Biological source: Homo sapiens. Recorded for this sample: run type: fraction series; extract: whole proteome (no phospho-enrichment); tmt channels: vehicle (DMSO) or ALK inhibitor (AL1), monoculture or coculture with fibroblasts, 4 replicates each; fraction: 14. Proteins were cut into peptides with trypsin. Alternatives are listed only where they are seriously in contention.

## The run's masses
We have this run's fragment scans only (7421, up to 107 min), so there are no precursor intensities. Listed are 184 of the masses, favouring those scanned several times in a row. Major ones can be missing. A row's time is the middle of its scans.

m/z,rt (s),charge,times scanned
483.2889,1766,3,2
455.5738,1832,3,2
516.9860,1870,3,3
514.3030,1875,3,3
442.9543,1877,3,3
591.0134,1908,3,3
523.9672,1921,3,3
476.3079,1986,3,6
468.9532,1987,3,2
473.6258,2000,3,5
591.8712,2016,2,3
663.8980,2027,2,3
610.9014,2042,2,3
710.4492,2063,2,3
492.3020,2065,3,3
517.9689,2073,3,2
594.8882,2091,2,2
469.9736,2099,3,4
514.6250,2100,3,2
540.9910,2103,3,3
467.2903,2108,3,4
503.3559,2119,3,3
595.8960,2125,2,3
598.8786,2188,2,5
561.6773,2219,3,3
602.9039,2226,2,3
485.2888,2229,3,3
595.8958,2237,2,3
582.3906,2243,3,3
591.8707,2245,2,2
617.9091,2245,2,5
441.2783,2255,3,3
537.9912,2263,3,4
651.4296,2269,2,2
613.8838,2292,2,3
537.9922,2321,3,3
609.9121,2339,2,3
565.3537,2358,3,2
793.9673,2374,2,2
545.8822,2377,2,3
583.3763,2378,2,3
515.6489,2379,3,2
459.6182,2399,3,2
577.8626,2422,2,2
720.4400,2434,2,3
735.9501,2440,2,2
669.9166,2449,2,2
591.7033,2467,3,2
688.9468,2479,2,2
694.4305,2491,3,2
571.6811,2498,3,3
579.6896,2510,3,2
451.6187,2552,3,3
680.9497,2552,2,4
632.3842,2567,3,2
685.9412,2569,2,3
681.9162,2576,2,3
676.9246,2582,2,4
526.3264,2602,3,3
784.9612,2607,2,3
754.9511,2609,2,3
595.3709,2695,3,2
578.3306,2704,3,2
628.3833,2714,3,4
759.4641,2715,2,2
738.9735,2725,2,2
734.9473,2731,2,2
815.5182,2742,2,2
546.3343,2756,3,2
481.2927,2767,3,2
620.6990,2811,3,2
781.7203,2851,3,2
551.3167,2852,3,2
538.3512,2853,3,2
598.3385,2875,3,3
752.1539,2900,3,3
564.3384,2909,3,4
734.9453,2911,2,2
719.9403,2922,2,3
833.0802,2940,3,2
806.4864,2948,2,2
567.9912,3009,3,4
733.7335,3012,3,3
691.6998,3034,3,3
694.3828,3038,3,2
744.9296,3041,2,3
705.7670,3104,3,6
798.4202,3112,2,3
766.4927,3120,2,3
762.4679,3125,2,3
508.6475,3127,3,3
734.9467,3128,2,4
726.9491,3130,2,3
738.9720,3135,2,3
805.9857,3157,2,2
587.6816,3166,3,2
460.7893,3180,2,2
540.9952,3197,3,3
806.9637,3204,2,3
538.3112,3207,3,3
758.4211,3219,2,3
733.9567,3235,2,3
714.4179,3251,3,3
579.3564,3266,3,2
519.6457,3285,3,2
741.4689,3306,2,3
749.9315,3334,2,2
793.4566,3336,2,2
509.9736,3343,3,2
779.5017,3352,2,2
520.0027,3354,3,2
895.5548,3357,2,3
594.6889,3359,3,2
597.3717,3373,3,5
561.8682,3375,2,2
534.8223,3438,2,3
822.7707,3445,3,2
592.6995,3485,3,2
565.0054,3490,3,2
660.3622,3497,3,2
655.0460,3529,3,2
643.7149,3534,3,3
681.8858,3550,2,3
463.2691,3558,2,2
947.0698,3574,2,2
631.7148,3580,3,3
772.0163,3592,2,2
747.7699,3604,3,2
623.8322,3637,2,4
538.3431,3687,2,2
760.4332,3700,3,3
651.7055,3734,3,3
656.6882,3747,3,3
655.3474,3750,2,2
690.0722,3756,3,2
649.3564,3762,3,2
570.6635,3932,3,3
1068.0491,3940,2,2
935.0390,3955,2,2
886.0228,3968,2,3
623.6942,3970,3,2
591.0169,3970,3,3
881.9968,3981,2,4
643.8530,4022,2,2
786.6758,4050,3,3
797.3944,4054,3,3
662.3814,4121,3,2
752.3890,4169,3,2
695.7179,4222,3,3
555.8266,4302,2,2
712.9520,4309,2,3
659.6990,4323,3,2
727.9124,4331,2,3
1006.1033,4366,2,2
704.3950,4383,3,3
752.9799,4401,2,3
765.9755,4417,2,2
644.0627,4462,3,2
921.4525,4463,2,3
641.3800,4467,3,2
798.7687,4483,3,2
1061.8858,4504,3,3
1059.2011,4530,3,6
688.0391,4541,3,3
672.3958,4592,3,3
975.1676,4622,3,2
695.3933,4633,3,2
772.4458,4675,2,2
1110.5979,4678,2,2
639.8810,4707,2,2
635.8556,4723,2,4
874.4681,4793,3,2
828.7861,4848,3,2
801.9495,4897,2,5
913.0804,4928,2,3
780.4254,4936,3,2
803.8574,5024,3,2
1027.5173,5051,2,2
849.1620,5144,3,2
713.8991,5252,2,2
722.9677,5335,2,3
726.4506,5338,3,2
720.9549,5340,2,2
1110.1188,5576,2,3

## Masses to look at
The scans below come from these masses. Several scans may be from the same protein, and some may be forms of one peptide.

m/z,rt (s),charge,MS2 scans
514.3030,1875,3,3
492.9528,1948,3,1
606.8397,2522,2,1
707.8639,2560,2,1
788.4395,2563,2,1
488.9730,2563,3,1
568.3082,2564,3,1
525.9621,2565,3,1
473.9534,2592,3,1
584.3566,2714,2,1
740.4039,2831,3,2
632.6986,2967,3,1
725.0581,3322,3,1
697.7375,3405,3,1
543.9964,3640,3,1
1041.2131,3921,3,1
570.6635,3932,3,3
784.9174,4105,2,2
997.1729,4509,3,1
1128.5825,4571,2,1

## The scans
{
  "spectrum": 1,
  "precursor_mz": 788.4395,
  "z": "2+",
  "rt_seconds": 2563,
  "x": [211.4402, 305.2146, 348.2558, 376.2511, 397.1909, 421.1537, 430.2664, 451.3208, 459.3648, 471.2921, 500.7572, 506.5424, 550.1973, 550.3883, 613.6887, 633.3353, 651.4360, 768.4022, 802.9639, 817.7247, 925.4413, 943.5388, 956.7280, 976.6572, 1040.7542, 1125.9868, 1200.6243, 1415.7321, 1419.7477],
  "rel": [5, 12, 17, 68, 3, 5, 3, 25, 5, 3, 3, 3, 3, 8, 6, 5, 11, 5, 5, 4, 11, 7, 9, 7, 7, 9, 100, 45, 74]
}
Fragment matches:
  305.2146 intact tag
  348.2558 a(1)
  376.2511 b(1)
  421.1537 int. PC[Carbamidomethyl]Y
  451.3208 y(1)
  550.1973 int. PC[Carbamidomethyl]YE
  550.3883 y(2)
  633.3353 b(3)
  651.4360 y(3)
  925.4413 b(5)
  943.5388 y(5)
  1200.6243 y(7)
Candidates:
1. [TMTpro]-APC[Carbamidomethyl]YETVK[TMTpro] (prob. 0.98)

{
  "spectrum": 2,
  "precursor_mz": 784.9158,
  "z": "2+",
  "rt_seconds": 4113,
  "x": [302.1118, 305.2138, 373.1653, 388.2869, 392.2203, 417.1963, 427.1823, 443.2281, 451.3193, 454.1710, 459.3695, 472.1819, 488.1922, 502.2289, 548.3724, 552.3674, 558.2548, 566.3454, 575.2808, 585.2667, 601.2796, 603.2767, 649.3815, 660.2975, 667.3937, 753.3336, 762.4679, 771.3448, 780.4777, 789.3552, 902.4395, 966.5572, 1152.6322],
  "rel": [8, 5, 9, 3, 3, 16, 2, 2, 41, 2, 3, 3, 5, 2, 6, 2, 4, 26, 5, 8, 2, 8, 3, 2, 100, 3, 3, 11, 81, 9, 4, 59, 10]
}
Fragment matches:
  302.1118 int. DW
  305.2138 intact tag
  373.1653 int. WW
  417.1963 b(4)
  451.3193 y(1)
  488.1922 int. DWW
  502.2289 int. SLDW
  566.3454 y(2)
  575.2808 a(5)
  585.2667 b(5)-H2O
  601.2796 int. LDWW
  603.2767 b(5)
  649.3815 y(3)-H2O
  667.3937 y(3)
  762.4679 y(4)-H2O
  771.3448 b(6)-H2O
  780.4777 y(4)
  789.3552 b(6)
  902.4395 b(7)
  966.5572 y(5)
  1152.6322 y(6)
Candidates:
1. TSLDWWITDK[TMTpro] (prob. 0.99)

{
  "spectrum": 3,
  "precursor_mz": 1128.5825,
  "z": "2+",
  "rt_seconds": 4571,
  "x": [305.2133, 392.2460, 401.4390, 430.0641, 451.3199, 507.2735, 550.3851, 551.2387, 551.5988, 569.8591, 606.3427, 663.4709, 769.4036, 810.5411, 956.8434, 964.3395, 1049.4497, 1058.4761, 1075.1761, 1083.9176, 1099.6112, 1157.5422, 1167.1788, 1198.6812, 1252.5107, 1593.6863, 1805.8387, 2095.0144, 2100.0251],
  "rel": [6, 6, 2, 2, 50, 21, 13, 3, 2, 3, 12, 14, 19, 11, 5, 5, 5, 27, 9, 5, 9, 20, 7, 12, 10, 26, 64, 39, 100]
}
Fragment matches:
  305.2133 intact tag
  392.2460 b(1)
  451.3199 y(1)
  507.2735 b(2)
  550.3851 y(2)
  606.3427 b(3)
  663.4709 y(3)
  769.4036 b(4)
  810.5411 y(4)
  1058.4761 b(6)
  1099.6112 y(6)
  1157.5422 b(7)
  1198.6812 y(7)
  1593.6863 b(10)
  1805.8387 b(12)
Candidates:
1. [TMTpro]-SDVYC[Carbamidomethyl]EVC[Carbamidomethyl]EFLVK[TMTpro] (prob. 0.99)

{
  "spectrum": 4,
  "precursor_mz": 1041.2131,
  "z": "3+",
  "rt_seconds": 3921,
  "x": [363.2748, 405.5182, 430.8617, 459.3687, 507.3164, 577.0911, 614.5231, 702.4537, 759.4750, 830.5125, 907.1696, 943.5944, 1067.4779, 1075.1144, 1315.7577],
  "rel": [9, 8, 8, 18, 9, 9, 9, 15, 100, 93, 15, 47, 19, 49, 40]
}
Fragment matches:
  830.5125 y(4)
  1067.4779 b(6)
Candidates:
1. [TMTpro]-NEQMMEQK[TMTpro]ERSYQ[Deamidated]EHLK[TMTpro] (prob. 0.25)
2. [TMTpro]-NEQMMEQ[Deamidated]K[TMTpro]ERSYQEHLK[TMTpro] (prob. 0.15)
3. [TMTpro]-NEQMMEQK[TMTpro]ERSYQEHLK[TMTpro] as its M+1 isotope (prob. 0.10)
The extra dalton could be deamidation or an isotope peak.

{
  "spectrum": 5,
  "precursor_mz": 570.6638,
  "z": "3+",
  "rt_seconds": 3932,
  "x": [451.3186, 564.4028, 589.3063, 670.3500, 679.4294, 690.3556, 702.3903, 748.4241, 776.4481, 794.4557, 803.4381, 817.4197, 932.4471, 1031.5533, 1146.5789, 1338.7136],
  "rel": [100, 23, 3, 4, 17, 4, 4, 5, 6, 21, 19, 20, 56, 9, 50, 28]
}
Fragment matches:
  451.3186 y(1)
  564.4028 y(2)
  679.4294 y(3)
  690.3556 b(6)
  748.4241 y(10) 2+
  776.4481 y(4)-H2O
  794.4557 y(4)
  803.4381 b(7)
  1031.5533 b(9)
  1146.5789 b(10)
Candidates:
1. TLFGRDLLDDLK[TMTpro] (prob. 0.99)

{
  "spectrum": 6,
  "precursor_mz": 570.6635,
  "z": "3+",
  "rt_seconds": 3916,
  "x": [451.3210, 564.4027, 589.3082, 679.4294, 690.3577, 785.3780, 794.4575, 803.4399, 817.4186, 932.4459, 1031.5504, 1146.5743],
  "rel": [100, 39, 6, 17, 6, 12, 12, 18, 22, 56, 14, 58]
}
Same precursor as scan 5 and at about the same time. The peaks in common include that scan's b(6), b(7), b(9), b(10), y(1), y(2), y(3) and y(4).
Fragment matches:
  451.3210 y(1)
  564.4027 y(2)
  679.4294 y(3)
  690.3577 b(6)
  794.4575 y(4)
  803.4399 b(7)
  1031.5504 b(9)
  1146.5743 b(10)
Candidates:
1. TLFGRDLLDDLK[TMTpro] (prob. 0.99)

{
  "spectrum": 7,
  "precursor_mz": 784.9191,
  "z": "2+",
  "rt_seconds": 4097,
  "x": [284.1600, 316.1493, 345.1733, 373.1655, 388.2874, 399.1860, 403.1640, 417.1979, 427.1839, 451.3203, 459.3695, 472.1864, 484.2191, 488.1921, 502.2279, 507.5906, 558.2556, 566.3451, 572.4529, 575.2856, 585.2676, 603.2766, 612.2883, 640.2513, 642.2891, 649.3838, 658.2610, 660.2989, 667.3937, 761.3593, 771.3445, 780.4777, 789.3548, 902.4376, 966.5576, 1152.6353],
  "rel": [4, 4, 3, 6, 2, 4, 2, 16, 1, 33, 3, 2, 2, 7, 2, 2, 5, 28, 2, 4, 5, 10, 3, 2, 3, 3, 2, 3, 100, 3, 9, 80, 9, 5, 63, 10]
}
Same precursor as scan 2 and at about the same time. The peaks in common include scan 2's b(6), b(7), y(1), y(2), y(3), y(4), y(5) and y(6).
Fragment matches:
  284.1600 b(3)-H2O
  316.1493 int. SLD
  345.1733 int. WW-CO
  373.1655 int. WW
  399.1860 b(4)-H2O
  417.1979 b(4)
  451.3203 y(1)
  488.1921 int. DWW
  502.2279 int. SLDW
  566.3451 y(2)
  575.2856 a(5)
  585.2676 b(5)-H2O
  603.2766 b(5)
  649.3838 y(3)-H2O
  667.3937 y(3)
  761.3593 a(6)
  771.3445 b(6)-H2O
  780.4777 y(4)
  789.3548 b(6)
  902.4376 b(7)
  966.5576 y(5)
  1152.6353 y(6)
Candidates:
1. TSLDWWITDK[TMTpro] (prob. 0.99)

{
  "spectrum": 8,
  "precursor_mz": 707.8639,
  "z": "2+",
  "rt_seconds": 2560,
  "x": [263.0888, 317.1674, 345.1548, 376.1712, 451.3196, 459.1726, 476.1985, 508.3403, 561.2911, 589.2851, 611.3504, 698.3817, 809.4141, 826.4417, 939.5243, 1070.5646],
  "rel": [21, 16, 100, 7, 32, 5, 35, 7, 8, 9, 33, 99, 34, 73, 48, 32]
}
Fragment matches:
  263.0888 int. MM
  317.1674 a(3)
  345.1548 b(3)
  376.1712 int. MMI
  451.3196 y(1)
  459.1726 b(4)-NH3
  476.1985 b(4)
  561.2911 a(5)
  589.2851 b(5)
  611.3504 y(2)
  698.3817 y(3)
  809.4141 y(4)-NH3
  826.4417 y(4)
  939.5243 y(5)
  1070.5646 y(6)
Candidates:
1. NVMMIQSC[Carbamidomethyl]K[TMTpro] (prob. 0.99)

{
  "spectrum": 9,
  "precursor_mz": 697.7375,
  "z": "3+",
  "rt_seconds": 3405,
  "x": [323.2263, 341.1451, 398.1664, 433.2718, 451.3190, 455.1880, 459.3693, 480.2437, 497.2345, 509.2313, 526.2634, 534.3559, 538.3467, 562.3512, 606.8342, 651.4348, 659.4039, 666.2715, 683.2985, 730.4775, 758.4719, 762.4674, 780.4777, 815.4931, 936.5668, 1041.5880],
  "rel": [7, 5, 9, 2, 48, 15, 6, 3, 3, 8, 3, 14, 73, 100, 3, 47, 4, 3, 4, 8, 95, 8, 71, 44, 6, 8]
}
Fragment matches:
  341.1451 int. PEN
  398.1664 int. GPEN
  451.3190 y(1)
  480.2437 int. PVGPE
  497.2345 int. PENGV
  534.3559 a(3)
  538.3467 y(2)
  562.3512 b(3)
  651.4348 y(3)
  659.4039 b(4)
  730.4775 a(5)
  758.4719 b(5)
  762.4674 y(4)-H2O
  780.4777 y(4)
  815.4931 b(6)
  936.5668 y(6)
  1041.5880 b(8)
Candidates:
1. [TMTpro]-SGLPVGPENGVELSK[TMTpro] (prob. 0.99)

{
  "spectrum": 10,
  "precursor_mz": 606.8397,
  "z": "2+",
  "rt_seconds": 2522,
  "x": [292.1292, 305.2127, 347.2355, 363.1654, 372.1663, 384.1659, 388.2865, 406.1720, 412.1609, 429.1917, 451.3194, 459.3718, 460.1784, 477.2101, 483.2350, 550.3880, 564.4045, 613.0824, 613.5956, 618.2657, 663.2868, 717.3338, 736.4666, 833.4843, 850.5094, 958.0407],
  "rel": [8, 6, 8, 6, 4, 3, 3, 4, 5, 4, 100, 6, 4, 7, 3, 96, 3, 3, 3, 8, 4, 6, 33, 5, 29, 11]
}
Fragment matches:
  292.1292 int. YQ
  305.2127 intact tag
  363.1654 b(3)
  406.1720 int. YQN
  451.3194 y(1)
  460.1784 b(4)-NH3
  477.2101 b(4)
  550.3880 y(2)
  663.2868 b(5)
  736.4666 y(3)
  833.4843 y(4)-NH3
  850.5094 y(4)
Candidates:
1. AYQNWVK[TMTpro] (prob. 0.95)

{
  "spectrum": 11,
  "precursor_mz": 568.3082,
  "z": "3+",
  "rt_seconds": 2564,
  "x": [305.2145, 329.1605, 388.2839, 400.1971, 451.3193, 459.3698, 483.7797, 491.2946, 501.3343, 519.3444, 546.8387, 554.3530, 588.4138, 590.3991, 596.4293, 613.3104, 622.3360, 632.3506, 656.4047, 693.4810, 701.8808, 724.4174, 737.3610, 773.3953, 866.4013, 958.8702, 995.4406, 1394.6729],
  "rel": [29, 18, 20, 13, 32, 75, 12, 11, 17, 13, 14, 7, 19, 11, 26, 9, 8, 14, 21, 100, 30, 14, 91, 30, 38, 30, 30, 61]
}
Fragment matches:
  305.2145 intact tag
  451.3193 y(1)
  483.7797 y(5) 2+
  491.2946 b(1)
  590.3991 y(2)-NH3
  622.3360 b(2)
  737.3610 b(3)
  866.4013 b(4)
  995.4406 b(5)
Candidates:
1. [TMTpro]-WMDEETRK[TMTpro] (prob. 0.99)

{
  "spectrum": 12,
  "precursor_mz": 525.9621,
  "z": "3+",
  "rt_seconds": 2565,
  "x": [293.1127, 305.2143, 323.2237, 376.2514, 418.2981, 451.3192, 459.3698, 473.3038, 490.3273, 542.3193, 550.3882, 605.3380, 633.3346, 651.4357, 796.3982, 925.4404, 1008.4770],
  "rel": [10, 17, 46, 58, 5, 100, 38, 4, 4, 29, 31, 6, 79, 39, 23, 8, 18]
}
Same neutral mass as scan 1, in a different charge state and at about the same time. Recurring here: scan 1's b(1), b(3), b(5), y(1), y(2) and y(3).
Fragment matches:
  293.1127 int. YE
  305.2143 intact tag
  376.2514 b(1)
  451.3192 y(1)
  473.3038 b(2)
  550.3882 y(2)
  605.3380 a(3)
  633.3346 b(3)
  651.4357 y(3)
  796.3982 b(4)
  925.4404 b(5)
  1008.4770 b(6)-H2O
Candidates:
1. [TMTpro]-APC[Carbamidomethyl]YETVK[TMTpro] (prob. 0.99)

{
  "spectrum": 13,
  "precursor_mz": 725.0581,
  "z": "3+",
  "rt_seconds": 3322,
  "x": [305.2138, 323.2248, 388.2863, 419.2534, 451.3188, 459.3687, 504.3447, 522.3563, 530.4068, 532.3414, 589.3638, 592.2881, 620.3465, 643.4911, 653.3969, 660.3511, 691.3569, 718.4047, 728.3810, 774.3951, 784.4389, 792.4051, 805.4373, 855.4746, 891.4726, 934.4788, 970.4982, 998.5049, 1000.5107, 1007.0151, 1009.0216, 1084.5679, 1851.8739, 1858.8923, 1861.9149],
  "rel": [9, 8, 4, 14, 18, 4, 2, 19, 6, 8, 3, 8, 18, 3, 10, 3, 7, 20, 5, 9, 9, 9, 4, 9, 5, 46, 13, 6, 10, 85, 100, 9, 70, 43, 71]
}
Fragment matches:
  305.2138 intact tag
  419.2534 b(1)
  451.3188 y(1)
  504.3447 a(2)
  522.3563 y(2)
  532.3414 b(2)
  589.3638 b(3)
  620.3465 y(8) 2+
  653.3969 y(3)
  718.4047 b(4)
  728.3810 y(10) 2+
  784.4389 y(4)
  805.4373 b(5)
  855.4746 y(5)
  934.4788 b(6)
  970.4982 y(6)
Candidates:
1. [TMTpro]-NLGESEIRDAMMAK[TMTpro] (prob. 0.99)

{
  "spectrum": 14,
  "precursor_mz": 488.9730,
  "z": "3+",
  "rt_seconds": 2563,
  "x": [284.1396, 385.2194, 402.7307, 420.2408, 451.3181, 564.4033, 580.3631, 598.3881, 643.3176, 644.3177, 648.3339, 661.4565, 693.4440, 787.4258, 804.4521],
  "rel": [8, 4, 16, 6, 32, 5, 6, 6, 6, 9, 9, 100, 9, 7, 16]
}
Fragment matches:
  385.2194 int. RLD
  402.7307 b(4) 2+
  420.2408 b(1)
  451.3181 y(1)
  564.4033 y(2)
  661.4565 y(3)
  787.4258 b(4)-NH3
  804.4521 b(4)
Candidates:
1. [TMTpro]-DRLDPLK[TMTpro] (prob. 0.95)

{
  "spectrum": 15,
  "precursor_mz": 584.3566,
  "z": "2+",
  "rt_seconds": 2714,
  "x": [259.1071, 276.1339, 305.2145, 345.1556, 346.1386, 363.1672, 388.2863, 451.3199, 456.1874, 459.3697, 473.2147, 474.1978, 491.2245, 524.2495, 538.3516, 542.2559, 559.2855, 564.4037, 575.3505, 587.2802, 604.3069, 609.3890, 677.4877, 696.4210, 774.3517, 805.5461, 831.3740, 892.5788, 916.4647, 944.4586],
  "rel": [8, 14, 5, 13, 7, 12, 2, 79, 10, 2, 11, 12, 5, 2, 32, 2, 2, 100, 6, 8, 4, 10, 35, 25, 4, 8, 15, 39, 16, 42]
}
Fragment matches:
  259.1071 b(2)-NH3
  276.1339 b(2)
  305.2145 intact tag
  345.1556 b(3)-H2O
  346.1386 b(3)-NH3
  363.1672 b(3)
  451.3199 y(1)
  473.2147 b(4)-H2O
  474.1978 b(4)-NH3
  491.2245 b(4)
  564.4037 y(2)
  575.3505 precursor-H2O 2+
  587.2802 b(5)-NH3
  604.3069 b(5)
  677.4877 y(3)
  805.5461 y(4)
  892.5788 y(5)
Candidates:
1. QFSQILK[TMTpro] (prob. 0.99)

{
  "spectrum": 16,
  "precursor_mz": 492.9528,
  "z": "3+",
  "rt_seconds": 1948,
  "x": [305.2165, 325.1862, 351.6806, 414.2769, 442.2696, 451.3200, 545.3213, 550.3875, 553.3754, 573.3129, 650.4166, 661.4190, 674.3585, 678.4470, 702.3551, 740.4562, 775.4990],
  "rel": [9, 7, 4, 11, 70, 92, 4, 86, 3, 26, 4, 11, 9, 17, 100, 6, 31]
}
Fragment matches:
  305.2165 intact tag
  325.1862 int. PQV
  351.6806 b(3) 2+
  414.2769 a(1)
  442.2696 b(1)
  451.3200 y(1)
  545.3213 a(2)
  550.3875 y(2)
  573.3129 b(2)
  661.4190 y(3)-NH3
  674.3585 a(3)
  678.4470 y(3)
  702.3551 b(3)
  775.4990 y(4)
Candidates:
1. [TMTpro]-HMEPQVK[TMTpro] (prob. 0.99)

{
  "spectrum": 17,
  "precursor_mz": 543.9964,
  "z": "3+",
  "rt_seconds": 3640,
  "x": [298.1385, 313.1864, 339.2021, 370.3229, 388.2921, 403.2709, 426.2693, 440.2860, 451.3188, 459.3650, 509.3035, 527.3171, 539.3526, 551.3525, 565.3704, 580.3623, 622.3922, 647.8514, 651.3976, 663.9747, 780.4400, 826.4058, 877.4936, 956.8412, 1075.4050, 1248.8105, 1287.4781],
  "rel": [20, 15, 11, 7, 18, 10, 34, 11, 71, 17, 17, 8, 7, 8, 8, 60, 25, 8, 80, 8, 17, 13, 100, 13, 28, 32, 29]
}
Fragment matches:
  298.1385 int. PEA
  313.1864 b(4)
  426.2693 b(5)
  451.3188 y(1)
  539.3526 b(6)
  580.3623 y(2)
  622.3922 b(7)-H2O
  651.3976 y(3)
  780.4400 y(4)
  877.4936 y(5)
Candidates:
1. AVAALLTIPEAEK[TMTpro] (prob. 0.99)

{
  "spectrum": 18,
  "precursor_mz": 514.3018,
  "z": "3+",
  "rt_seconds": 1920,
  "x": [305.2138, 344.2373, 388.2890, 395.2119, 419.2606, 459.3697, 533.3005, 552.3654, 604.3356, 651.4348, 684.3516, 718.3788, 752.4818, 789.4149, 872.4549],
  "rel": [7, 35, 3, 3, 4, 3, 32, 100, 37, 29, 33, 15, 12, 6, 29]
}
Fragment matches:
  305.2138 intact tag
  419.2606 b(2)
  533.3005 b(3)
  552.3654 y(2)
  604.3356 b(4)
  651.4348 y(3)
  718.3788 b(5)
  752.4818 y(4)
  789.4149 b(6)
  872.4549 b(7)-H2O
Candidates:
1. [TMTpro]-GGNANATVTK[TMTpro] (prob. 0.99)

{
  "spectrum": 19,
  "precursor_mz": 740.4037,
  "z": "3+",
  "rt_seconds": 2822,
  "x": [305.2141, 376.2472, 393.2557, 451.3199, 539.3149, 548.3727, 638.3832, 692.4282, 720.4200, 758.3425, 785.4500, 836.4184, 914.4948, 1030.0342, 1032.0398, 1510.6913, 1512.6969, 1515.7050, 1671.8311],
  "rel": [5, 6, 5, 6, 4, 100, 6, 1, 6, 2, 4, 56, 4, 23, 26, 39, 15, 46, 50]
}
Fragment matches:
  305.2141 intact tag
  376.2472 b(1)
  451.3199 y(1)
  539.3149 b(2)
  548.3727 y(2)
  638.3832 b(3)
  720.4200 y(4)
  785.4500 b(4)
  836.4184 b(12) 2+
  914.4948 b(5)
  1671.8311 b(12)
Candidates:
1. [TMTpro]-AYVFERDQSVGDPK[TMTpro] (prob. 0.99)

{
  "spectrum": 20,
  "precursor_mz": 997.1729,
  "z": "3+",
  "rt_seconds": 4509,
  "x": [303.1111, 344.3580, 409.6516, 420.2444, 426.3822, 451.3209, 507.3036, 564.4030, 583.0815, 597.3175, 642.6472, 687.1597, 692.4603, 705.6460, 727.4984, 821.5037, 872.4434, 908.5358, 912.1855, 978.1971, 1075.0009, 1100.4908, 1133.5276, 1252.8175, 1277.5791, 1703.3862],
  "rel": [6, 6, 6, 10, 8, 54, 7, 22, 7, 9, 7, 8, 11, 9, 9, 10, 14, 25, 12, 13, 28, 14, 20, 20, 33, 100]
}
Fragment matches:
  451.3209 y(1)
  564.4030 y(2)
  597.3175 b(2)
  692.4603 y(3)
  821.5037 y(4)
  872.4434 b(5)
  908.5358 y(5)
  1133.5276 b(7)
  1277.5791 b(9)
Candidates:
1. [TMTpro]-YEFGAC[Carbamidomethyl]TGSLASLEQYSEQLK[TMTpro] (prob. 0.90)

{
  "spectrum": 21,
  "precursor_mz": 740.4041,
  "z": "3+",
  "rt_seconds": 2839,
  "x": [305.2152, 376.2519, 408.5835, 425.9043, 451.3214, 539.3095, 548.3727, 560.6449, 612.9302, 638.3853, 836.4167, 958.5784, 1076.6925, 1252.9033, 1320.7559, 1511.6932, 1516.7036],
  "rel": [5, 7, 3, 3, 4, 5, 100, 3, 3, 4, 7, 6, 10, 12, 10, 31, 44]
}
Same precursor as scan 19 and at about the same time. Shared peaks include that scan's b(1), b(2), b(3), b(12) 2+, y(1) and y(2).
Fragment matches:
  305.2152 intact tag
  376.2519 b(1)
  451.3214 y(1)
  539.3095 b(2)
  548.3727 y(2)
  638.3853 b(3)
  836.4167 b(12) 2+
Candidates:
1. [TMTpro]-AYVFERDQSVGDPK[TMTpro] (prob. 0.90)

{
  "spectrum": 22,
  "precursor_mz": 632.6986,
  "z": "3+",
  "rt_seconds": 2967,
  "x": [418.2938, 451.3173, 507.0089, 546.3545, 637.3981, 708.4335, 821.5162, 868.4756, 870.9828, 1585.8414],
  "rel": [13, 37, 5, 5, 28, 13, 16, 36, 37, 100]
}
Fragment matches:
  418.2938 b(1)
  451.3173 y(1)
  546.3545 b(2)
  637.3981 y(2)
  708.4335 y(3)
  821.5162 y(4)
Candidates:
1. [TMTpro]-IQERDELAWK[TMTpro] (prob. 0.99)

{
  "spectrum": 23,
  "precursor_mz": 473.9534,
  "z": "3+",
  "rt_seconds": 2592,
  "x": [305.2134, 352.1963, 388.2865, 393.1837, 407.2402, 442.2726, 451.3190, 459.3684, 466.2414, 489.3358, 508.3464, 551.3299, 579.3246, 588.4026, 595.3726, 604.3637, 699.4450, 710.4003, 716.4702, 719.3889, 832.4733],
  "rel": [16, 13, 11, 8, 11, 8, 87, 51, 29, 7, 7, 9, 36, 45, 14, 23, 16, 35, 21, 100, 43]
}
Fragment matches:
  305.2134 intact tag
  451.3190 y(1)
  489.3358 b(2)
  604.3637 b(3)
  719.3889 b(4)
  832.4733 b(5)
Candidates:
1. [TMTpro]-ALDDLHK[TMTpro] (prob. 0.95)

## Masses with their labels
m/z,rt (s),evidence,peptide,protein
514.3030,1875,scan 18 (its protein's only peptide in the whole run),[TMTpro]-GGNANATVTK[TMTpro],RPF2 (rests on one peptide)
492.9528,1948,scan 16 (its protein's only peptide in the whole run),[TMTpro]-HMEPQVK[TMTpro],DNAJC19 (rests on one peptide)
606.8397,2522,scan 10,AYQNWVK[TMTpro],ECE1
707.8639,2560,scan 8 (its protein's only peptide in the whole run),NVMMIQSC[Carbamidomethyl]K[TMTpro],CCN1 (rests on one peptide)
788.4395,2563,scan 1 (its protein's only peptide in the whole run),[TMTpro]-APC[Carbamidomethyl]YETVK[TMTpro],TSPAN4 (rests on one peptide)
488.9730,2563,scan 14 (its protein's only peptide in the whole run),[TMTpro]-DRLDPLK[TMTpro],WDR70 (rests on one peptide)
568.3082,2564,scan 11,[TMTpro]-WMDEETRK[TMTpro],ECE1
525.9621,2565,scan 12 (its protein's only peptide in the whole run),[TMTpro]-APC[Carbamidomethyl]YETVK[TMTpro],TSPAN4 (rests on one peptide)
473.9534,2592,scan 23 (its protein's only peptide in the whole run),[TMTpro]-ALDDLHK[TMTpro],JUNB (rests on one peptide)
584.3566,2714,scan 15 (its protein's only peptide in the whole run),QFSQILK[TMTpro],GBE1 (rests on one peptide)
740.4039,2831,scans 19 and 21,[TMTpro]-AYVFERDQSVGDPK[TMTpro],SCARB2
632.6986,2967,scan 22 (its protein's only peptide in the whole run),[TMTpro]-IQERDELAWK[TMTpro],LRPAP1 (rests on one peptide)
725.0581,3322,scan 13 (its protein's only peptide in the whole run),[TMTpro]-NLGESEIRDAMMAK[TMTpro],PSMD6 (rests on one peptide)
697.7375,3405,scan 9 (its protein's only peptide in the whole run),[TMTpro]-SGLPVGPENGVELSK[TMTpro],SRPRA (rests on one peptide)
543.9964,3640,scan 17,AVAALLTIPEAEK[TMTpro],CAND1
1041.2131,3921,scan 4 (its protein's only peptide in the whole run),[TMTpro]-NEQMMEQK[TMTpro]ERSYQ[Deamidated]EHLK[TMTpro] (only a guess),"GBP1, if the peptide is right (rests on one peptide)"
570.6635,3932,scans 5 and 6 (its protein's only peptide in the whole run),TLFGRDLLDDLK[TMTpro],ANXA5 (rests on one peptide)
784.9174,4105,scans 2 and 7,TSLDWWITDK[TMTpro],SCARB2
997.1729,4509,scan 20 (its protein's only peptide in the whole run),[TMTpro]-YEFGAC[Carbamidomethyl]TGSLASLEQYSEQLK[TMTpro],DGLUCY (rests on one peptide)
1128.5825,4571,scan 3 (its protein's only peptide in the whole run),[TMTpro]-SDVYC[Carbamidomethyl]EVC[Carbamidomethyl]EFLVK[TMTpro],PSAP (rests on one peptide)

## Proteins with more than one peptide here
- Scans 2, 7, 19 and 21: 2 peptides of Lysosome membrane protein 2 (SCARB2, Q14108). These scans cover residues 116-129 and 235-244 of its 478 residues.
- Scans 10 and 11: 2 peptides of Endothelin-converting enzyme 1 (ECE1, P42892). These scans cover residues 484-491 and 681-687 of its 770 residues.